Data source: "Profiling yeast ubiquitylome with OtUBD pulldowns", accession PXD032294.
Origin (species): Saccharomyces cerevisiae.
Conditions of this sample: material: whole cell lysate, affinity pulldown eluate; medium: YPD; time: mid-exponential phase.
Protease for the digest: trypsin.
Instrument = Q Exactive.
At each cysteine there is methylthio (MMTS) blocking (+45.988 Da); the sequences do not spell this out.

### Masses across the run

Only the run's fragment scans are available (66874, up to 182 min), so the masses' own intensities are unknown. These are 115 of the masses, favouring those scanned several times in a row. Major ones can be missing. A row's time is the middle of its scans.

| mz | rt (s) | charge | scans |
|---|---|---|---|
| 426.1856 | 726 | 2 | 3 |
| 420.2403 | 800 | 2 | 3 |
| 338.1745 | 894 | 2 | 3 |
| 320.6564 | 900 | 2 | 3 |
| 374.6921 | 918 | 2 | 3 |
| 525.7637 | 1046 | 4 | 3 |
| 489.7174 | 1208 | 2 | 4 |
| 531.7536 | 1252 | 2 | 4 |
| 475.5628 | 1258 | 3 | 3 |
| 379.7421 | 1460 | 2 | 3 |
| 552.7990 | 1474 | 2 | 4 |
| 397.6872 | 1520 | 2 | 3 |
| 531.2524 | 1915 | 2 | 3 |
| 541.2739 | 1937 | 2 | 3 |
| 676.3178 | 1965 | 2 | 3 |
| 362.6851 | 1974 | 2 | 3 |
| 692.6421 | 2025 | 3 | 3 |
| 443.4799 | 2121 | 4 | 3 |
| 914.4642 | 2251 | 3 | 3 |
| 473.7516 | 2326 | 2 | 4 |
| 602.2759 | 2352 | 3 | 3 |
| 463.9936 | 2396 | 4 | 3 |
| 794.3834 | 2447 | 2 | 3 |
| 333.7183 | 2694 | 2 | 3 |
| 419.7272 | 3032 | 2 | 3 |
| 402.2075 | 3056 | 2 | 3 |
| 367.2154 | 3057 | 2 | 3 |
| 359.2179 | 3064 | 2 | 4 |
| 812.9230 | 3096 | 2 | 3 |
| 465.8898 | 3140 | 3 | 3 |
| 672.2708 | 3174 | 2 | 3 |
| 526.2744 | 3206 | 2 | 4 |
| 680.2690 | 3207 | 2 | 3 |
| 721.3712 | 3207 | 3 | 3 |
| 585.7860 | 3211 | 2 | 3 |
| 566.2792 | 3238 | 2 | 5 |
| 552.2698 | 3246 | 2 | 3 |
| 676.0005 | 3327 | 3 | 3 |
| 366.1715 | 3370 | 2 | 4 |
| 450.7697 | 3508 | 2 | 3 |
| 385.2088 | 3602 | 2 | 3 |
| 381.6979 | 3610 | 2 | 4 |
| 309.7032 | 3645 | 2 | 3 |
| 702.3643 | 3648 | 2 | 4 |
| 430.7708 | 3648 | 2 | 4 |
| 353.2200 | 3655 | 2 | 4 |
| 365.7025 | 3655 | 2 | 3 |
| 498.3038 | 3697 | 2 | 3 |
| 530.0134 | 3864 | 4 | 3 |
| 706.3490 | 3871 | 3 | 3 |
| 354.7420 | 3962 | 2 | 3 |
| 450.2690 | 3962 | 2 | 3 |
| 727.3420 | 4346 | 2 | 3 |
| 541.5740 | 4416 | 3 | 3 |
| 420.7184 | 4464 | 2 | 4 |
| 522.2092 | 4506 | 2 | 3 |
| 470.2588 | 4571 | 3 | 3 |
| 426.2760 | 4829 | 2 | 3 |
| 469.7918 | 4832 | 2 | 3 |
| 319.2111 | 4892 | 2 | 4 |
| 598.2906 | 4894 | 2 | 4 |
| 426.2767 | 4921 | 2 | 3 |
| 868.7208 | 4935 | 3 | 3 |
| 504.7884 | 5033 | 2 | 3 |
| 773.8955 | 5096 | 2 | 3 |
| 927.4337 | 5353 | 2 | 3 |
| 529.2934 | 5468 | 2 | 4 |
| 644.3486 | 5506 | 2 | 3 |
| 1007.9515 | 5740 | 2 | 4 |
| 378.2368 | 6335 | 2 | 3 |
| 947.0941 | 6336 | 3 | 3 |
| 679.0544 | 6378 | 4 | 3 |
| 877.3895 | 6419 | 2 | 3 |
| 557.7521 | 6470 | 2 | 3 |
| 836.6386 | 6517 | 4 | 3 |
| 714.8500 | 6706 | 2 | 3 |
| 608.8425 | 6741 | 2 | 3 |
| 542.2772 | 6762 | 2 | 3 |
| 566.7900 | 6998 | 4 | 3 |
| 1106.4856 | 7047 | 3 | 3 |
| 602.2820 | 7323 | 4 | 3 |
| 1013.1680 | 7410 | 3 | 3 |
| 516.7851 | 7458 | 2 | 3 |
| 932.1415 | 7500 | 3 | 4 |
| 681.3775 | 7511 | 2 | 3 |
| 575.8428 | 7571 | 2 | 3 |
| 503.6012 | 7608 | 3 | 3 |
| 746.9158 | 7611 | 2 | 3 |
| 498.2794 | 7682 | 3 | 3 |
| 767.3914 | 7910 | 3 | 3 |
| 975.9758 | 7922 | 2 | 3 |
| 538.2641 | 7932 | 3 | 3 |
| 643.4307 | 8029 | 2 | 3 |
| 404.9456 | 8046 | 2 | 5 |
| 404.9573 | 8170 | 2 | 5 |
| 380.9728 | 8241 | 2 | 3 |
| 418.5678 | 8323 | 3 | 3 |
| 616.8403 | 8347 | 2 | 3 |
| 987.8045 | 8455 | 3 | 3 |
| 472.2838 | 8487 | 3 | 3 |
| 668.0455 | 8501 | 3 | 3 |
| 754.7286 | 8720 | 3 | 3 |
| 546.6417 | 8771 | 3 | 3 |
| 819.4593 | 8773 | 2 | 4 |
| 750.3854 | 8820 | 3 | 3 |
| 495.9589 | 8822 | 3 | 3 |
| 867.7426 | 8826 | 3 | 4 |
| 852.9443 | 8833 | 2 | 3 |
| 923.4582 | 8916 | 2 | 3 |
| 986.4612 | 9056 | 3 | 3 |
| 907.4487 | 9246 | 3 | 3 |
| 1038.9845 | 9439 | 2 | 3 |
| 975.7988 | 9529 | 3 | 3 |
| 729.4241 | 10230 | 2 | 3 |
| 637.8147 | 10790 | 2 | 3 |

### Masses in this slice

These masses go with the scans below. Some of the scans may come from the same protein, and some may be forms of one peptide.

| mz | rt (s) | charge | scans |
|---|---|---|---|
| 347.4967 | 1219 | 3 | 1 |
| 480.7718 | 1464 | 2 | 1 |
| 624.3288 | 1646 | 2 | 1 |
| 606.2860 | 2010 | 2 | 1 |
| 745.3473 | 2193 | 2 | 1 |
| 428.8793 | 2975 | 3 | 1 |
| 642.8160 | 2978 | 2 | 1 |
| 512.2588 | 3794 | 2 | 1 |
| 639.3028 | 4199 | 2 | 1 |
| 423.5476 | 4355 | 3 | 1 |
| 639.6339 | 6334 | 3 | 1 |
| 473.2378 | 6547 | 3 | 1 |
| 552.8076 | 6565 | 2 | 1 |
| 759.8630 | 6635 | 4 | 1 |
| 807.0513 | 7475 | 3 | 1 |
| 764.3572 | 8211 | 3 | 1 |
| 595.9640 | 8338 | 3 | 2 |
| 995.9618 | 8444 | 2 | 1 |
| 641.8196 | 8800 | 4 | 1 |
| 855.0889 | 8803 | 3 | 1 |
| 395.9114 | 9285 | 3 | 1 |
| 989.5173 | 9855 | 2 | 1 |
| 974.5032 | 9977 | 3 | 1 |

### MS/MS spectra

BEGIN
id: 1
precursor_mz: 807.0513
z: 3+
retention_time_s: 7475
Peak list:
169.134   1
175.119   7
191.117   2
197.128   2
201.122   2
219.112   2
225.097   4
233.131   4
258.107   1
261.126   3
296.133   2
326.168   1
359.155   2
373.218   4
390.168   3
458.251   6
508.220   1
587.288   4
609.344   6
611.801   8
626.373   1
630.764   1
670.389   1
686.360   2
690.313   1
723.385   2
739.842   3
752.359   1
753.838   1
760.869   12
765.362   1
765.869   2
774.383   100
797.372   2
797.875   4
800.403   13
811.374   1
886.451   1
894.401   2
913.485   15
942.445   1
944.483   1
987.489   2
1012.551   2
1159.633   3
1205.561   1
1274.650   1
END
Proposed sequence: KDDQGKDQETDFVLNVEPWR (confidence 90%)
Assigned peaks: 175.119 [y1] | 326.168 [int(VEP)] | 359.155 [b3] | 458.251 [y3] | 587.288 [y4] | 630.764 [b11 2+] | 686.360 [y5] | 753.838 [b13 2+] | 800.403 [y6] | 913.485 [y7] | 1012.551 [y8] | 1159.633 [y9] | 1274.650 [y10]

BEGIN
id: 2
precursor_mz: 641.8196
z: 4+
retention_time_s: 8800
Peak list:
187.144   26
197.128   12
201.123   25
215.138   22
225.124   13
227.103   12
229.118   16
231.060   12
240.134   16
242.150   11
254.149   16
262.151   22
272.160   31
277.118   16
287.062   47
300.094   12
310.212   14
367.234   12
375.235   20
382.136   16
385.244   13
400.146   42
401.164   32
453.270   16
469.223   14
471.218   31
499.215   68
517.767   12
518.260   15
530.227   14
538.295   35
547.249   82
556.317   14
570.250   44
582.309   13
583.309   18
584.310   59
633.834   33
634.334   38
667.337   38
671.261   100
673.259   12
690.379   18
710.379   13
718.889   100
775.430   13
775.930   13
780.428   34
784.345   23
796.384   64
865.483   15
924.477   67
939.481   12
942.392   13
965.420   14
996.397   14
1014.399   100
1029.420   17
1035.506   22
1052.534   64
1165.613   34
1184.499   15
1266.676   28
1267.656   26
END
Proposed sequence: HCLVN[Deamidated]GLDDIGITLQKEEYISR isolated at M+1 (confidence 90%)
Assigned peaks: 187.144 [int(IT-CO)] | 197.128 [int(IT-H2O)] | 201.123 [int(IS)] | 215.138 [int(IT)] | 229.118 [int(LD)] | 231.060 [int(DD)] | 242.150 [int(LQ)] | 254.149 [int(GIT-H2O)] | 262.151 [y2] | 272.160 [int(GIT)] | 287.062 [b2] | 375.235 [y3] | 382.136 [b3-H2O] | 385.244 [int(IGIT)] | 400.146 [b3] | 401.164 [int(N[Deamidated]GLD)] | 471.218 [a4] | 499.215 [b4] | 517.767 [y8-H2O 2+] | 518.260 [y8-NH3 2+] | 538.295 [y4] | 583.309 [y9 2+] | 633.834 [y10 2+] | 634.334 [y10 2+ iso1] | 667.337 [y5] | 671.261 [b6] | 690.379 [y11 2+] | 710.379 [y12-NH3 2+] | 718.889 [y12 2+] | 775.430 [y13 2+] | 775.930 [y13 2+ iso1] | 784.345 [b7] | 796.384 [y6] | 924.477 [y7] | 996.397 [b9-H2O] | 1014.399 [b9] | 1035.506 [y8-NH3] | 1052.534 [y8] | 1165.613 [y9] | 1184.499 [b11] | 1266.676 [y10]

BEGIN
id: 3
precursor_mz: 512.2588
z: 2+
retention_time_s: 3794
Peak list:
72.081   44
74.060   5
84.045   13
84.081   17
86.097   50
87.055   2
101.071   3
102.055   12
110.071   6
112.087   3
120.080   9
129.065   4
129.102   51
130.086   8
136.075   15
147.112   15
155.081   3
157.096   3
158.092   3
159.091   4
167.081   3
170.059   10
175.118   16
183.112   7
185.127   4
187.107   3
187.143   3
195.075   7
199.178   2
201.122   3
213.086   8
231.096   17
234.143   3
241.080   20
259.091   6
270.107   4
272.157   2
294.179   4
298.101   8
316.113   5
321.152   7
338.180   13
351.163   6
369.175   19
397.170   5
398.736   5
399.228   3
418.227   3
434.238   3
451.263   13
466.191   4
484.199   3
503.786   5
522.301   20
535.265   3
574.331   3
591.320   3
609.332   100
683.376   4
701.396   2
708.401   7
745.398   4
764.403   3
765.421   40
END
Proposed sequence: EEGVSALYR (confidence 99%)
Assigned peaks: 72.081 [V immonium] | 84.045 [E-H2O immonium] | 86.097 [L/I immonium] | 102.055 [a1] | 112.087 [R-NH3 immonium] | 129.102 [int(GV-CO)] | 136.075 [Y immonium] | 157.096 [int(GV)] | 158.092 [y1-NH3] | 175.118 [y1] | 185.127 [int(AL)] | 187.107 [int(VS)] | 231.096 [a2] | 241.080 [b2-H2O] | 259.091 [b2] | 272.157 [int(SAL)] | 298.101 [b3-H2O] | 316.113 [b3] | 321.152 [y2-NH3] | 338.180 [y2] | 397.170 [b4-H2O] | 434.238 [y3-NH3] | 451.263 [y3] | 484.199 [b5-H2O] | 522.301 [y4] | 591.320 [y5-H2O] | 609.332 [y5] | 708.401 [y6] | 765.421 [y7]

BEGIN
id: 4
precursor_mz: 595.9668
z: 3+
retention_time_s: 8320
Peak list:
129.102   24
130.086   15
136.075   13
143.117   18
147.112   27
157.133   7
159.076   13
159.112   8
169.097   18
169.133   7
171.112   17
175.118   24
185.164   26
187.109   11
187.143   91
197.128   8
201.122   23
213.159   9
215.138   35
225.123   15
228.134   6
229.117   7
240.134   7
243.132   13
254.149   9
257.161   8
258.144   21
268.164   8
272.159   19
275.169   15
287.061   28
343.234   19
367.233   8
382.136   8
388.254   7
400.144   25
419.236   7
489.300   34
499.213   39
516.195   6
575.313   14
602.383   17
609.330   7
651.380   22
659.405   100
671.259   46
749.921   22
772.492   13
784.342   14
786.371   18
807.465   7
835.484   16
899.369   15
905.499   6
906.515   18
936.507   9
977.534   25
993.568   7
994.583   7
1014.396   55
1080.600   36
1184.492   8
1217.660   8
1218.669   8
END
Proposed sequence: HCLVN[Deamidated]GLDDIGITLQK (confidence 95%)
Assigned peaks: 129.102 [y1-H2O] | 130.086 [y1-NH3] | 143.117 [int(GL-CO)] | 147.112 [y1] | 171.112 [int(GL)] | 185.164 [int(LV-CO)] | 187.143 [int(IT-CO)] | 197.128 [int(IT-H2O)] | 201.122 [int(LD-CO)] | 213.159 [int(LV)] | 215.138 [int(IT)] | 229.117 [int(LD)] | 254.149 [int(GIT-H2O)] | 257.161 [y2-H2O] | 258.144 [y2-NH3] | 272.159 [int(GIT)] | 275.169 [y2] | 287.061 [b2] | 382.136 [b3-H2O] | 388.254 [y3] | 400.144 [b3] | 489.300 [y4] | 499.213 [b4] | 602.383 [y5] | 659.405 [y6] | 671.259 [b6] | 772.492 [y7] | 784.342 [b7] | 899.369 [b8] | 1014.396 [b9] | 1184.492 [b11]

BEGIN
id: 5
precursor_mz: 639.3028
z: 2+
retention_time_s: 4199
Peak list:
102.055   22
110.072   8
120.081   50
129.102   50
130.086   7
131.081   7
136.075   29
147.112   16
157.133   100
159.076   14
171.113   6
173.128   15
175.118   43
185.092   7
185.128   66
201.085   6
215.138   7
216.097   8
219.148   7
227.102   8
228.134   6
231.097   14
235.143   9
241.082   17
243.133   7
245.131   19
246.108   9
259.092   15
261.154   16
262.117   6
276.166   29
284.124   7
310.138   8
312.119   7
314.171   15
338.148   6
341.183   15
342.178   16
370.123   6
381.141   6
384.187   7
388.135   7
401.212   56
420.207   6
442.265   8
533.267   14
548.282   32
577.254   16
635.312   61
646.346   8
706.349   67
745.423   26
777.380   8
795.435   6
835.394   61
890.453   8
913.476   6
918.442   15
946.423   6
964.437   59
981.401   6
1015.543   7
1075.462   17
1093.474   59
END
Proposed sequence: ALEEEASFPER (confidence 99%)
Assigned peaks: 102.055 [E immonium] | 120.081 [F immonium] | 131.081 [int(AS-CO)] | 157.133 [a2] | 159.076 [int(AS)] | 175.118 [y1] | 185.128 [b2] | 201.085 [int(EA)] | 215.138 [int(LE-CO)] | 227.102 [int(PE)] | 231.097 [int(EE-CO)] | 241.082 [int(EE-H2O)] | 243.133 [int(LE)] | 259.092 [int(EE)] | 314.171 [b3] | 370.123 [int(EEE-H2O)] | 384.187 [y3-NH3] | 388.135 [int(EEE)] | 401.212 [y3] | 548.282 [y4] | 635.312 [y5] | 706.349 [y6] | 835.394 [y7] | 946.423 [y8-H2O] | 964.437 [y8] | 1075.462 [y9-H2O] | 1093.474 [y9]

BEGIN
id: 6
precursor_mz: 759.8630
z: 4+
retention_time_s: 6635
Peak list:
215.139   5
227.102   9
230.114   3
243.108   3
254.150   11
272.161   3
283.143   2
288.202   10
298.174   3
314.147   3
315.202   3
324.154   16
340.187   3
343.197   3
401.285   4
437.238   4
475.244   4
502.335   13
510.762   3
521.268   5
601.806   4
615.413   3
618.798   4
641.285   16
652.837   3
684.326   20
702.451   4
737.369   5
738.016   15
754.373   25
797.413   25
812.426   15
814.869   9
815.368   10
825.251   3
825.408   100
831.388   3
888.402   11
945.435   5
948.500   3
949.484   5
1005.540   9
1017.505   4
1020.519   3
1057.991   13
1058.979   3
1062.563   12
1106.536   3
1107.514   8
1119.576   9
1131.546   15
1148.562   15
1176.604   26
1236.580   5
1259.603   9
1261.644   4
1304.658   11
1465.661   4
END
Proposed sequence: [Acetyl]-SRPEELAPPEIFYNDSEAHKYTGSTR (confidence 99%)
Assigned peaks: 227.102 [int(PE)] | 324.154 [int(PPE)] | 340.187 [int(PEI)] | 437.238 [int(PPEI)] | 475.244 [y8 2+] | 510.762 [y9 2+] | 521.268 [y5] | 618.798 [y11 2+] | 641.285 [b5] | 684.326 [y6] | 738.016 [y19 3+] | 754.373 [b6] | 797.413 [a7] | 812.426 [y7] | 814.869 [y14 2+] | 815.368 [y14 2+ iso1] | 825.408 [b7] | 888.402 [y15 2+] | 949.484 [y8] | 1020.519 [y9] | 1057.991 [y18 2+] | 1106.536 [y19 2+] | 1131.546 [b10-NH3] | 1148.562 [b10] | 1236.580 [y11] | 1261.644 [b11] | 1465.661 [y13]

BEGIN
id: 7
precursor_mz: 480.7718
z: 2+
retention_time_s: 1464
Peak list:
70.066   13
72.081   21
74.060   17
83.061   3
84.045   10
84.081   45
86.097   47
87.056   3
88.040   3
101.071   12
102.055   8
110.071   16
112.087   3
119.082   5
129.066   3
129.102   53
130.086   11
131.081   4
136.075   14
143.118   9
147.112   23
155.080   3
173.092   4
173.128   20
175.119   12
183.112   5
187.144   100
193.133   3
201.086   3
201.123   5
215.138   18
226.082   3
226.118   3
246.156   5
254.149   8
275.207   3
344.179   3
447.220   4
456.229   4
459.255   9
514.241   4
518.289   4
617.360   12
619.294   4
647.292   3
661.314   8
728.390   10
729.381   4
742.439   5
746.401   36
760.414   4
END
Proposed sequence: TIEVENKK (confidence 99%)
Assigned peaks: 72.081 [V immonium] | 74.060 [a1] | 84.045 [E-H2O immonium] | 84.081 [K-NH3 immonium] | 86.097 [L/I immonium] | 87.056 [N immonium] | 102.055 [E immonium] | 129.102 [y1-H2O] | 130.086 [y1-NH3] | 147.112 [y1] | 187.144 [a2] | 215.138 [b2] | 275.207 [y2] | 344.179 [b3] | 518.289 [y4] | 617.360 [y5] | 728.390 [y6-H2O] | 729.381 [y6-NH3] | 746.401 [y6]

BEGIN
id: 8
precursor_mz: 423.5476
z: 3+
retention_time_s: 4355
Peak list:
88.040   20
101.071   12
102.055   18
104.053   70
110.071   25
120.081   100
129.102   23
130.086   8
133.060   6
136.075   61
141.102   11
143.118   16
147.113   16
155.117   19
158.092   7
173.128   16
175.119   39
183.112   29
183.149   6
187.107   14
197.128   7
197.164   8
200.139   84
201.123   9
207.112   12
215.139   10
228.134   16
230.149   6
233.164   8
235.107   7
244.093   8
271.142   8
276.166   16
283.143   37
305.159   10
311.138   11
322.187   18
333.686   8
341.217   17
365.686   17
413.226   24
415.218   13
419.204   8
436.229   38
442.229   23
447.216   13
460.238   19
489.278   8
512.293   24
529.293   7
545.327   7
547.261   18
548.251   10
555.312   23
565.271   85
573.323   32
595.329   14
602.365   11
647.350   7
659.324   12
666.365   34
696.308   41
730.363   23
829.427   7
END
Proposed sequence: KTETLMENFR (confidence 99%)
Assigned peaks: 102.055 [E immonium] | 104.053 [M immonium] | 120.081 [F immonium] | 158.092 [y1-NH3] | 175.119 [y1] | 197.128 [int(TL-H2O)] | 215.139 [int(TL)] | 230.149 [b2] | 244.093 [int(EN)] | 305.159 [y2-NH3] | 322.187 [y2] | 419.204 [y3-NH3] | 436.229 [y3] | 442.229 [b4-H2O] | 447.216 [y7-NH3 2+] | 460.238 [b4] | 545.327 [a5] | 547.261 [y4-H2O] | 555.312 [b5-H2O] | 565.271 [y4] | 573.323 [b5] | 696.308 [y5]

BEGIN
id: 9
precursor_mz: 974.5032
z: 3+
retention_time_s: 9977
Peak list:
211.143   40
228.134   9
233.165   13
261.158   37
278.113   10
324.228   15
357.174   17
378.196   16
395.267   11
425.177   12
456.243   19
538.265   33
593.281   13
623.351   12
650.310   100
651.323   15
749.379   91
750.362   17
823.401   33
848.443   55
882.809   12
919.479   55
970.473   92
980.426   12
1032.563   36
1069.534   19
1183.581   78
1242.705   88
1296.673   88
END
Proposed sequence: LQDVMYDSGIDTLDLPILAVVGSQSSGK (confidence 90%)
Assigned peaks: 211.143 [int(LP)] | 324.228 [int(LPI)] | 357.174 [b3] | 378.196 [y4] | 456.243 [b4] | 593.281 [y6] | 650.310 [y7] | 749.379 [y8] | 848.443 [y9] | 919.479 [y10] | 1032.563 [y11] | 1242.705 [y13]

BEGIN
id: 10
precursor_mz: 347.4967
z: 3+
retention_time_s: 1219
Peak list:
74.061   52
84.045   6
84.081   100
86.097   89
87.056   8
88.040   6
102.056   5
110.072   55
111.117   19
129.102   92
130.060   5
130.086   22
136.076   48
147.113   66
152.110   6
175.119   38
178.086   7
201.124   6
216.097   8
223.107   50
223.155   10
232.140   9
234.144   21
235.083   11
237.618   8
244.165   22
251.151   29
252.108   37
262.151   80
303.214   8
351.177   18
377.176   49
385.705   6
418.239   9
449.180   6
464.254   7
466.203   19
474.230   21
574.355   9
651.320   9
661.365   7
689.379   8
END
Proposed sequence: NHVDTPDSR (confidence 99%)
Assigned peaks: 74.061 [T immonium] | 87.056 [a1] | 88.040 [D immonium] | 110.072 [H immonium] | 175.119 [y1] | 235.083 [b2-NH3] | 237.618 [y4 2+] | 252.108 [b2] | 262.151 [y2] | 351.177 [b3] | 377.176 [y3] | 449.180 [b4-NH3] | 466.203 [b4] | 474.230 [y4]

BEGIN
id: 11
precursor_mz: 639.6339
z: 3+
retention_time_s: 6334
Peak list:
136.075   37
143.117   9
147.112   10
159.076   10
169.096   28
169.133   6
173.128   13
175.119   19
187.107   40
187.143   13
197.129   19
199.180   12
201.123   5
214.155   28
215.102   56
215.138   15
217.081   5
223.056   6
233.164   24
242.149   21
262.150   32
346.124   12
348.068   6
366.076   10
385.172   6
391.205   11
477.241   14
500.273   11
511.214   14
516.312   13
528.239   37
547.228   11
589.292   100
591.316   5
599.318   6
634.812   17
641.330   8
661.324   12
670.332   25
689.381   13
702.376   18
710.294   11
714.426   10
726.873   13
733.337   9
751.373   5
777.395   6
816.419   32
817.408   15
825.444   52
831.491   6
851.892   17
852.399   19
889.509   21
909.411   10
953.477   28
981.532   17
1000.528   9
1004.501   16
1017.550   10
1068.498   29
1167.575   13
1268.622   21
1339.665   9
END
Proposed sequence: VDCTLATVDHNIPTESR (confidence 99%)
Assigned peaks: 173.128 [int(TV-CO)] | 175.119 [y1] | 187.107 [a2] | 187.143 [int(TL-CO)] | 197.129 [int(TL-H2O)] | 201.123 [int(TV)] | 215.102 [b2] | 215.138 [int(TL)] | 217.081 [int(ES)] | 262.150 [y2] | 348.068 [int(DCT-H2O)] | 366.076 [int(DCT)] | 477.241 [y8 2+] | 589.292 [y5] | 634.812 [y11 2+] | 661.324 [y12-H2O 2+] | 670.332 [y12 2+] | 702.376 [y6] | 726.873 [y13 2+] | 777.395 [y14 2+] | 816.419 [y7] | 851.892 [y15 2+] | 852.399 [y15 2+ iso1] | 909.411 [y16 2+] | 953.477 [y8] | 1068.498 [y9] | 1167.575 [y10] | 1268.622 [y11] | 1339.665 [y12]

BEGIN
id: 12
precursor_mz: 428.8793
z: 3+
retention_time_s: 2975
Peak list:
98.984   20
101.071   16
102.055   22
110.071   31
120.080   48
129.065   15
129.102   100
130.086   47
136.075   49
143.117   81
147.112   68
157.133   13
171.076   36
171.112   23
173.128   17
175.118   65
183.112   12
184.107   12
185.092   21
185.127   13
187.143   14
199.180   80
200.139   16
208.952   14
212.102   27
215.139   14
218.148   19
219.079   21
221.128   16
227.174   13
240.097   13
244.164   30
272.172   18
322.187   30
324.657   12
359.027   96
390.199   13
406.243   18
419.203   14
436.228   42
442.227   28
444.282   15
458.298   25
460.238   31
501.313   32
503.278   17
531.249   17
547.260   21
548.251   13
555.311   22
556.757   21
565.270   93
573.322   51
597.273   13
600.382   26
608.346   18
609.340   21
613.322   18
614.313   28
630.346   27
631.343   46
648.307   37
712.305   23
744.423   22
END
Against scan 8, the neutral mass is about 16.00 Da heavier. Shared peaks include scan 8's b4, b5, y1, y2, y3 and y4. Moved by the same mass: scan 8's y5 to 712.305.
Proposed sequence: KTETLM[Oxidation]ENFR (confidence 99%)
Assigned peaks: 102.055 [E immonium] | 120.080 [F immonium] | 175.118 [y1] | 322.187 [y2] | 419.203 [y3-NH3] | 436.228 [y3] | 442.227 [b4-H2O] | 460.238 [b4] | 547.260 [y4-H2O] | 555.311 [b5-H2O] | 565.270 [y4] | 573.322 [b5] | 648.307 [y5-CH4SO] | 712.305 [y5]

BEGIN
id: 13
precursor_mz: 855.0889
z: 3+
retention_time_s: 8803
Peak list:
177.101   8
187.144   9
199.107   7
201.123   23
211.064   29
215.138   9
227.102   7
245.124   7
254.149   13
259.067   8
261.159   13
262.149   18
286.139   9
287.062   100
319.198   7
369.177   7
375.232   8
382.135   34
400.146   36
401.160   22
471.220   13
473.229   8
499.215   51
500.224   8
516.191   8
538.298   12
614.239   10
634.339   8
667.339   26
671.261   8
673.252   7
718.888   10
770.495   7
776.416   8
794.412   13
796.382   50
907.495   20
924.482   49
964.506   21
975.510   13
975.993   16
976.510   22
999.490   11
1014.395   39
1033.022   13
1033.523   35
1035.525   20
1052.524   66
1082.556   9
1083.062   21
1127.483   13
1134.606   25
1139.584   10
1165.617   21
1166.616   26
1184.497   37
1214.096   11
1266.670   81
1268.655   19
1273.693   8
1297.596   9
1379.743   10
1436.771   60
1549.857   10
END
Against scan 4, this peptide measures about 777.37 Da heavier. The peaks in common include that scan's b2, b3, b4, b6, b9 and b11. Shifted by that mass: scan 4's y1 to 924.482 (y7 here), y2 to 1052.524 (y8 here), y3 to 1165.617 (y9 here), y4 to 1266.670 (y10 here), y5 to 1379.743 (y11 here).
Proposed sequence: HCLVN[Deamidated]GLDDIGITLQKEEYISR (confidence 99%)
Assigned peaks: 187.144 [int(IT-CO)] | 201.123 [int(IS)] | 215.138 [int(IT)] | 245.124 [y2-NH3] | 259.067 [a2] | 262.149 [y2] | 286.139 [int(N[Deamidated]GL)] | 287.062 [b2] | 375.232 [y3] | 382.135 [b3-H2O] | 400.146 [b3] | 471.220 [a4] | 499.215 [b4] | 538.298 [y4] | 614.239 [b5] | 667.339 [y5] | 671.261 [b6] | 718.888 [y12 2+] | 796.382 [y6] | 924.482 [y7] | 975.510 [y17 2+] | 1014.395 [b9] | 1033.022 [y18 2+] | 1052.524 [y8] | 1082.556 [y19 2+] | 1083.062 [y19 2+ iso1] | 1127.483 [b10] | 1165.617 [y9] | 1166.616 [y9 iso1] | 1184.497 [b11] | 1266.670 [y10] | 1297.596 [b12] | 1379.743 [y11] | 1436.771 [y12] | 1549.857 [y13]

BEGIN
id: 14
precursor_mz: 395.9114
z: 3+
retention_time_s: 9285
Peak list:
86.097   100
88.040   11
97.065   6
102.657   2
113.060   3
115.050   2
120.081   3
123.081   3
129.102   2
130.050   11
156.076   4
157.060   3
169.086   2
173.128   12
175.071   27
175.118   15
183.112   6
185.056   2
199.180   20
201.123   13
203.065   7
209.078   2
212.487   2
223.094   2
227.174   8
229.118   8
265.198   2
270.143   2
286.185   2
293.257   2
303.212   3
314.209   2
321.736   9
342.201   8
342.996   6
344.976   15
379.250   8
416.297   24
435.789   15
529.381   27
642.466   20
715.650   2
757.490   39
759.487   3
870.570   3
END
Proposed sequence: DSLIDIILKR (confidence 99%)
Assigned peaks: 86.097 [L/I immonium] | 88.040 [a1] | 173.128 [int(SL-CO)] | 175.071 [a2] | 175.118 [y1] | 183.112 [int(SL-H2O)] | 185.056 [b2-H2O] | 199.180 [int(LI-CO)] | 201.123 [int(SL)] | 203.065 [b2] | 227.174 [int(LI)] | 229.118 [int(ID)] | 265.198 [y4 2+] | 286.185 [y2-NH3] | 303.212 [y2] | 314.209 [int(SLI)] | 321.736 [y5 2+] | 342.201 [int(LID)] | 379.250 [y6 2+] | 416.297 [y3] | 435.789 [y7 2+] | 529.381 [y4] | 642.466 [y5] | 757.490 [y6] | 870.570 [y7]

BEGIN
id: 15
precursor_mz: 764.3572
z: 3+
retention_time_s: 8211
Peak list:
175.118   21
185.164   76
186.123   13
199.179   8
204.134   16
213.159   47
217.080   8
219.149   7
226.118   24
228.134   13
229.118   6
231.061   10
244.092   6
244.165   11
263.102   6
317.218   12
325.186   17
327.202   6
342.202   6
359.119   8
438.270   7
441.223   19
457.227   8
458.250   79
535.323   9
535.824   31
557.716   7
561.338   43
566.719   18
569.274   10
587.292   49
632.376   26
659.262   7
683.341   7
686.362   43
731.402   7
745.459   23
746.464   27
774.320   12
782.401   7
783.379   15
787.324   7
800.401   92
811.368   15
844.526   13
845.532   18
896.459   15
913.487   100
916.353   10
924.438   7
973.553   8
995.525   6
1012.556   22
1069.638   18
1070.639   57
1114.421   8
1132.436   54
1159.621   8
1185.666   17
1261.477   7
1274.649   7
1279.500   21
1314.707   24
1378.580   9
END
Compared with scan 1, this peptide measures about 128.08 Da lighter. Shared peaks include that scan's y3, y4, y5, y6, y7, y8, y9 and y10. Moved by the same mass, divided by the ion's charge: scan 1's b11 2+ to 566.719 (b10 2+ here).
Proposed sequence: DDQGKDQETDFVLNVEPWR (confidence 99%)
Assigned peaks: 175.118 [y1] | 185.164 [int(VL-CO)] | 186.123 [int(GK)] | 213.159 [int(VL)] | 217.080 [int(TD)] | 228.134 [int(LN)] | 229.118 [int(VE)] | 231.061 [b2] | 244.092 [int(DQ)] | 263.102 [int(DF)] | 327.202 [int(VLN)] | 359.119 [b3] | 441.223 [y3-NH3] | 458.250 [y3] | 557.716 [b10-H2O 2+] | 566.719 [b10 2+] | 587.292 [y4] | 659.262 [b6] | 686.362 [y5] | 783.379 [y6-NH3] | 787.324 [b7] | 800.401 [y6] | 896.459 [y7-NH3] | 913.487 [y7] | 995.525 [y8-NH3] | 1012.556 [y8] | 1114.421 [b10-H2O] | 1132.436 [b10] | 1159.621 [y9] | 1274.649 [y10] | 1279.500 [b11] | 1378.580 [b12]

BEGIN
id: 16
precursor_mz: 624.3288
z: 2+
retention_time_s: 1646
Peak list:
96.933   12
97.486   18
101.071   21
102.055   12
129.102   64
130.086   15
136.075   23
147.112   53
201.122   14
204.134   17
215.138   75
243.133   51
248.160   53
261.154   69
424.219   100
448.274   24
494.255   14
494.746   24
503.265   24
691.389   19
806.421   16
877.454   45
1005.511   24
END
Proposed sequence: LEQADKDTVTK (confidence 99%)
Assigned peaks: 101.071 [Q immonium] | 102.055 [E immonium] | 129.102 [y1-H2O] | 130.086 [y1-NH3] | 147.112 [y1] | 201.122 [int(TV)] | 215.138 [a2] | 243.133 [b2] | 248.160 [y2] | 424.219 [b4-H2O] | 448.274 [y4] | 494.255 [y9-H2O 2+] | 494.746 [y9-NH3 2+] | 503.265 [y9 2+] | 691.389 [y6] | 806.421 [y7] | 877.454 [y8] | 1005.511 [y9]

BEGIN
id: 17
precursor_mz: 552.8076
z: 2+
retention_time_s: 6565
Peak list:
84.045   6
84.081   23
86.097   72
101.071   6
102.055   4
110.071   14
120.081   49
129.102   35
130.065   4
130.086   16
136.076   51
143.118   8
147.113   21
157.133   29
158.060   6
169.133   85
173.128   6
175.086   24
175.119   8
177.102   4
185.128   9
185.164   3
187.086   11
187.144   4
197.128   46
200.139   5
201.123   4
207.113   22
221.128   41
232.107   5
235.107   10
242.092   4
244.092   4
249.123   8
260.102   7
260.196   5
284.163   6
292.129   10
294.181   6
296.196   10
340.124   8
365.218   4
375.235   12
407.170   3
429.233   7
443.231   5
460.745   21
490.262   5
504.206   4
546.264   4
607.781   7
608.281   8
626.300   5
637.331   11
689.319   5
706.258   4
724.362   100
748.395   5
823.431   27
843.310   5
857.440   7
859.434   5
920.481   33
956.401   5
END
Proposed sequence: ALPVSFDSIR (confidence 99%)
Assigned peaks: 86.097 [L/I immonium] | 120.081 [F immonium] | 157.133 [a2] | 175.119 [y1] | 185.128 [b2] | 284.163 [int(PVS)] | 375.235 [y3] | 460.745 [y8 2+] | 490.262 [y4] | 637.331 [y5] | 724.362 [y6] | 823.431 [y7] | 920.481 [y8]

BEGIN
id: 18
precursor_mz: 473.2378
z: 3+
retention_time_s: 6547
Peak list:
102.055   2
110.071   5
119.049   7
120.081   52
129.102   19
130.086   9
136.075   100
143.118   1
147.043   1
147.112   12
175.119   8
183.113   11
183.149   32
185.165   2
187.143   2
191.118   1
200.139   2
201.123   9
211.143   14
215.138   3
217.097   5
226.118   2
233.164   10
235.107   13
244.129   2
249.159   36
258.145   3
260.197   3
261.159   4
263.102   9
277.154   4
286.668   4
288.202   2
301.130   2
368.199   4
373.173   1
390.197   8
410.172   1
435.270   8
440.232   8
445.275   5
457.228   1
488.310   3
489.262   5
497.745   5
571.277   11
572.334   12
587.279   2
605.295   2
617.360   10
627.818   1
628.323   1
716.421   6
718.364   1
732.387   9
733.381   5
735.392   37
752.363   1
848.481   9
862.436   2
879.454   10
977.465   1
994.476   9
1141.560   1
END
Proposed sequence: YLFDFDKVNEK (confidence 99%)
Assigned peaks: 102.055 [E immonium] | 120.081 [F immonium] | 129.102 [y1-H2O] | 130.086 [y1-NH3] | 136.075 [Y immonium] | 147.112 [y1] | 233.164 [int(LF-CO)] | 235.107 [int(FD-CO)] | 244.129 [int(DK)] | 249.159 [a2] | 258.145 [y2-H2O] | 261.159 [int(LF)] | 263.102 [int(FD)] | 277.154 [b2] | 373.173 [y3-NH3] | 390.197 [y3] | 410.172 [int(FDF)] | 440.232 [y7 2+] | 489.262 [y4] | 497.745 [y8 2+] | 571.277 [y9 2+] | 617.360 [y5] | 627.818 [y10 2+] | 628.323 [y10 2+ iso1] | 732.387 [y6] | 862.436 [y7-NH3] | 879.454 [y7] | 977.465 [y8-NH3] | 994.476 [y8] | 1141.560 [y9]

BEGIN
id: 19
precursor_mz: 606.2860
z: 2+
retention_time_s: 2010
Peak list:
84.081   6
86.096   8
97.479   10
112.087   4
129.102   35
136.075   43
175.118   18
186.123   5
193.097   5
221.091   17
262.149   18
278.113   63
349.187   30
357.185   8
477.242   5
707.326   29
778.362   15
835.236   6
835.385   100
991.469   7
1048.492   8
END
Proposed sequence: YGGVGATTNESR (confidence 99%)
Assigned peaks: 112.087 [R-NH3 immonium] | 136.075 [Y immonium] | 175.118 [y1] | 193.097 [a2] | 221.091 [b2] | 262.149 [y2] | 278.113 [b3] | 707.326 [b8] | 778.362 [y7] | 835.385 [y8] | 991.469 [y10] | 1048.492 [y11]

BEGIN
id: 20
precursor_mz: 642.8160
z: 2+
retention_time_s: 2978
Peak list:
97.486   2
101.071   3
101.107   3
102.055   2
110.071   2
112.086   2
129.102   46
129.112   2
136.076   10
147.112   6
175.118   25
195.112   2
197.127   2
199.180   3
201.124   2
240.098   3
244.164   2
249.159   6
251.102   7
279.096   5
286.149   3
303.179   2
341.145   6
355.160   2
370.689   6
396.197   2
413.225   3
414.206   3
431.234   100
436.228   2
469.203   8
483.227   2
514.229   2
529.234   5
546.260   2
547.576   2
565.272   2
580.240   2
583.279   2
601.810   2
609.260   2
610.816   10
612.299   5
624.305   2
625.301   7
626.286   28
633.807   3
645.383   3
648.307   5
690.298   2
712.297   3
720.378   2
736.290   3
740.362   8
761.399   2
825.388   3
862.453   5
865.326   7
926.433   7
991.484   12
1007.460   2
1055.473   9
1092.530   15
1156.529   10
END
The same neutral mass as scan 12, in a different charge state and at about the same time. Recurring here: that scan's y1, y3, y4 and y5.
Proposed sequence: KTETLM[Oxidation]ENFR (confidence 90%)
Assigned peaks: 101.107 [a1] | 102.055 [E immonium] | 112.086 [R-NH3 immonium] | 129.112 [R immonium] | 175.118 [y1] | 436.228 [y3] | 565.272 [y4] | 610.816 [precursor-CH4SO 2+] | 633.807 [precursor-H2O 2+] | 648.307 [y5-CH4SO] | 712.297 [y5] | 825.388 [y6] | 926.433 [y7] | 991.484 [y8-CH4SO] | 1055.473 [y8] | 1092.530 [y9-CH4SO] | 1156.529 [y9]

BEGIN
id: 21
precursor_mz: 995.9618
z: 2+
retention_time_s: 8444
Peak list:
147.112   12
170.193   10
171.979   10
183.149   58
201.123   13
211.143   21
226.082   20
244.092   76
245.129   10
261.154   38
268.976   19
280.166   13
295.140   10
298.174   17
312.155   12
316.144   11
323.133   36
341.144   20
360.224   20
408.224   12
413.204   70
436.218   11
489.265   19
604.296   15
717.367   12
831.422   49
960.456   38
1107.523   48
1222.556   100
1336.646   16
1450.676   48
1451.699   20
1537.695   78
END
Proposed sequence: ENPLSDIDFENLDEVNK (confidence 99%)
Assigned peaks: 147.112 [y1] | 183.149 [int(PL-CO)] | 201.123 [int(LS)] | 211.143 [int(PL)] | 226.082 [b2-H2O] | 244.092 [b2] | 261.154 [y2] | 280.166 [int(PLS-H2O)] | 298.174 [int(PLS)] | 323.133 [b3-H2O] | 341.144 [b3] | 360.224 [y3] | 413.204 [int(PLSD)] | 436.218 [b4-H2O] | 489.265 [y4] | 604.296 [y5] | 717.367 [y6] | 831.422 [y7] | 960.456 [y8] | 1107.523 [y9] | 1222.556 [y10] | 1450.676 [y12] | 1537.695 [y13]

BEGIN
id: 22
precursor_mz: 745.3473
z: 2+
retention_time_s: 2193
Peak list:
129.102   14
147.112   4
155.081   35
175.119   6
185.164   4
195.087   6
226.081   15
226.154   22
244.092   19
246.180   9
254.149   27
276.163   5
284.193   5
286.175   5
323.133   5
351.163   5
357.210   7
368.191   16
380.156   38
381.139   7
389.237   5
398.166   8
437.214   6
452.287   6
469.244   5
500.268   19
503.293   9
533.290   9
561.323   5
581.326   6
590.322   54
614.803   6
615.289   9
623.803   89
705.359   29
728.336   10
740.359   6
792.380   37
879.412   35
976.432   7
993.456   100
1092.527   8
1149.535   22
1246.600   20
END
Proposed sequence: ENPGVNSSN[Deamidated]SGAVTR (confidence 99%)
Assigned peaks: 155.081 [int(PG)] | 175.119 [y1] | 226.081 [b2-H2O] | 244.092 [b2] | 254.149 [int(PGV)] | 276.163 [y2] | 323.133 [b3-H2O] | 368.191 [int(NPGV)] | 380.156 [b4-H2O] | 381.139 [b4-NH3] | 398.166 [b4] | 503.293 [y5] | 590.322 [y6] | 614.803 [y13-H2O 2+] | 615.289 [y13-NH3 2+] | 623.803 [y13 2+] | 705.359 [y7] | 792.380 [y8] | 879.412 [y9] | 976.432 [y10-NH3] | 993.456 [y10] | 1092.527 [y11] | 1149.535 [y12] | 1246.600 [y13]

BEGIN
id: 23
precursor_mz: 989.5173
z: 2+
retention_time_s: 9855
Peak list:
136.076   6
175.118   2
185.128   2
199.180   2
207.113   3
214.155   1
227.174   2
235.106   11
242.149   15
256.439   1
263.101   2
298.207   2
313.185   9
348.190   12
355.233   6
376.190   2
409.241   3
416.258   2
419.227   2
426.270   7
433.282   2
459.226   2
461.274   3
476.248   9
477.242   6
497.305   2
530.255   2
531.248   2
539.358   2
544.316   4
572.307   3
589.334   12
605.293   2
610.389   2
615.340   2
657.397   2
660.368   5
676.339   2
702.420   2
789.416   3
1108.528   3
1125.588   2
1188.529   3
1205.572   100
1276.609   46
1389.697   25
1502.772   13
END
Proposed sequence: YALQLLAPCGILAQTSNR (confidence 99%)
Assigned peaks: 136.076 [Y immonium] | 175.118 [y1] | 185.128 [int(AL)] | 199.180 [int(LL-CO)] | 207.113 [a2] | 214.155 [int(LQ-CO)] | 227.174 [int(LL)] | 235.106 [b2] | 242.149 [int(LQ)] | 313.185 [int(ALQ)] | 348.190 [b3] | 355.233 [int(LQL)] | 376.190 [y3] | 426.270 [int(ALQL)] | 459.226 [b4-NH3] | 476.248 [b4] | 477.242 [y4] | 572.307 [b5-NH3] | 589.334 [b5] | 605.293 [y5] | 676.339 [y6] | 702.420 [b6] | 789.416 [y7] | 1108.528 [y10] | 1188.529 [y11-NH3] | 1205.572 [y11] | 1276.609 [y12] | 1389.697 [y13] | 1502.772 [y14]

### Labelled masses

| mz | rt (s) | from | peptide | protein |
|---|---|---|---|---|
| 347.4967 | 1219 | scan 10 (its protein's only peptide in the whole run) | NHVDTPDSR | YNL320W (rests on one peptide) |
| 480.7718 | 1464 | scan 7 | TIEVENKK | YPT32 |
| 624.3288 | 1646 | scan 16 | LEQADKDTVTK | SSA1 |
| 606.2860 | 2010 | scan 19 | YGGVGATTNESR | DNM1 |
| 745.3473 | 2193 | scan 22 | ENPGVNSSN[Deamidated]SGAVTR | RVB1 |
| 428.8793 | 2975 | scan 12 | KTETLM[Oxidation]ENFR | RVB1 |
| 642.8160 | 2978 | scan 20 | KTETLM[Oxidation]ENFR | RVB1 |
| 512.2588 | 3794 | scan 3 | EEGVSALYR | SFC1 |
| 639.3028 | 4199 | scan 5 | ALEEEASFPER | HPR1 |
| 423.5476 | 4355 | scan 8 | KTETLMENFR | RVB1 |
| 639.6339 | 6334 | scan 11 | VDCTLATVDHNIPTESR | LEU1 |
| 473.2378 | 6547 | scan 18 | YLFDFDKVNEK | HPR1 |
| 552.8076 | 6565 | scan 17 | ALPVSFDSIR | HPR1 |
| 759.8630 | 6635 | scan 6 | [Acetyl]-SRPEELAPPEIFYNDSEAHKYTGSTR | BUD23 |
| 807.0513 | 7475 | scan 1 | KDDQGKDQETDFVLNVEPWR | LEU1 |
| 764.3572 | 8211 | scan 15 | DDQGKDQETDFVLNVEPWR | LEU1 |
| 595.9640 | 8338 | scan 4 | HCLVN[Deamidated]GLDDIGITLQK | LEU1 |
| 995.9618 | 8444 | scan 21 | ENPLSDIDFENLDEVNK | HPR1 |
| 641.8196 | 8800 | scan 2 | HCLVN[Deamidated]GLDDIGITLQKEEYISR isolated at M+1 | LEU1 |
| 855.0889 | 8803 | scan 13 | HCLVN[Deamidated]GLDDIGITLQKEEYISR | LEU1 |
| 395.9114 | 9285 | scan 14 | DSLIDIILKR | HPR1 |
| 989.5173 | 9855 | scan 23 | YALQLLAPCGILAQTSNR | RVB1 |
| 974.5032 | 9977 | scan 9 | LQDVMYDSGIDTLDLPILAVVGSQSSGK | DNM1 |

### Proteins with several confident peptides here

- Scans 1, 2, 4, 11, 13 and 15: 5 peptides of 3-isopropylmalate dehydratase (LEU1, P07264). These scans cover residues 61-77, 594-613 and 717-738 of its 779 residues.
- Scans 5, 14, 17, 18 and 21: 5 peptides of THO complex subunit HPR1 (HPR1, P17629). These scans cover residues 21-30, 62-71, 429-445, 590-600 and 652-662 of its 752 residues.
- Scans 8, 12, 20, 22 and 23: 3 peptides of RuvB-like protein 1 (RVB1, Q03940). These scans cover residues 9-23, 117-126 and 414-431 of its 463 residues.
- Scans 9 and 19: 2 peptides of Dynamin-related protein DNM1 (DNM1, P54861). These scans cover residues 14-41 and 353-364 of its 757 residues.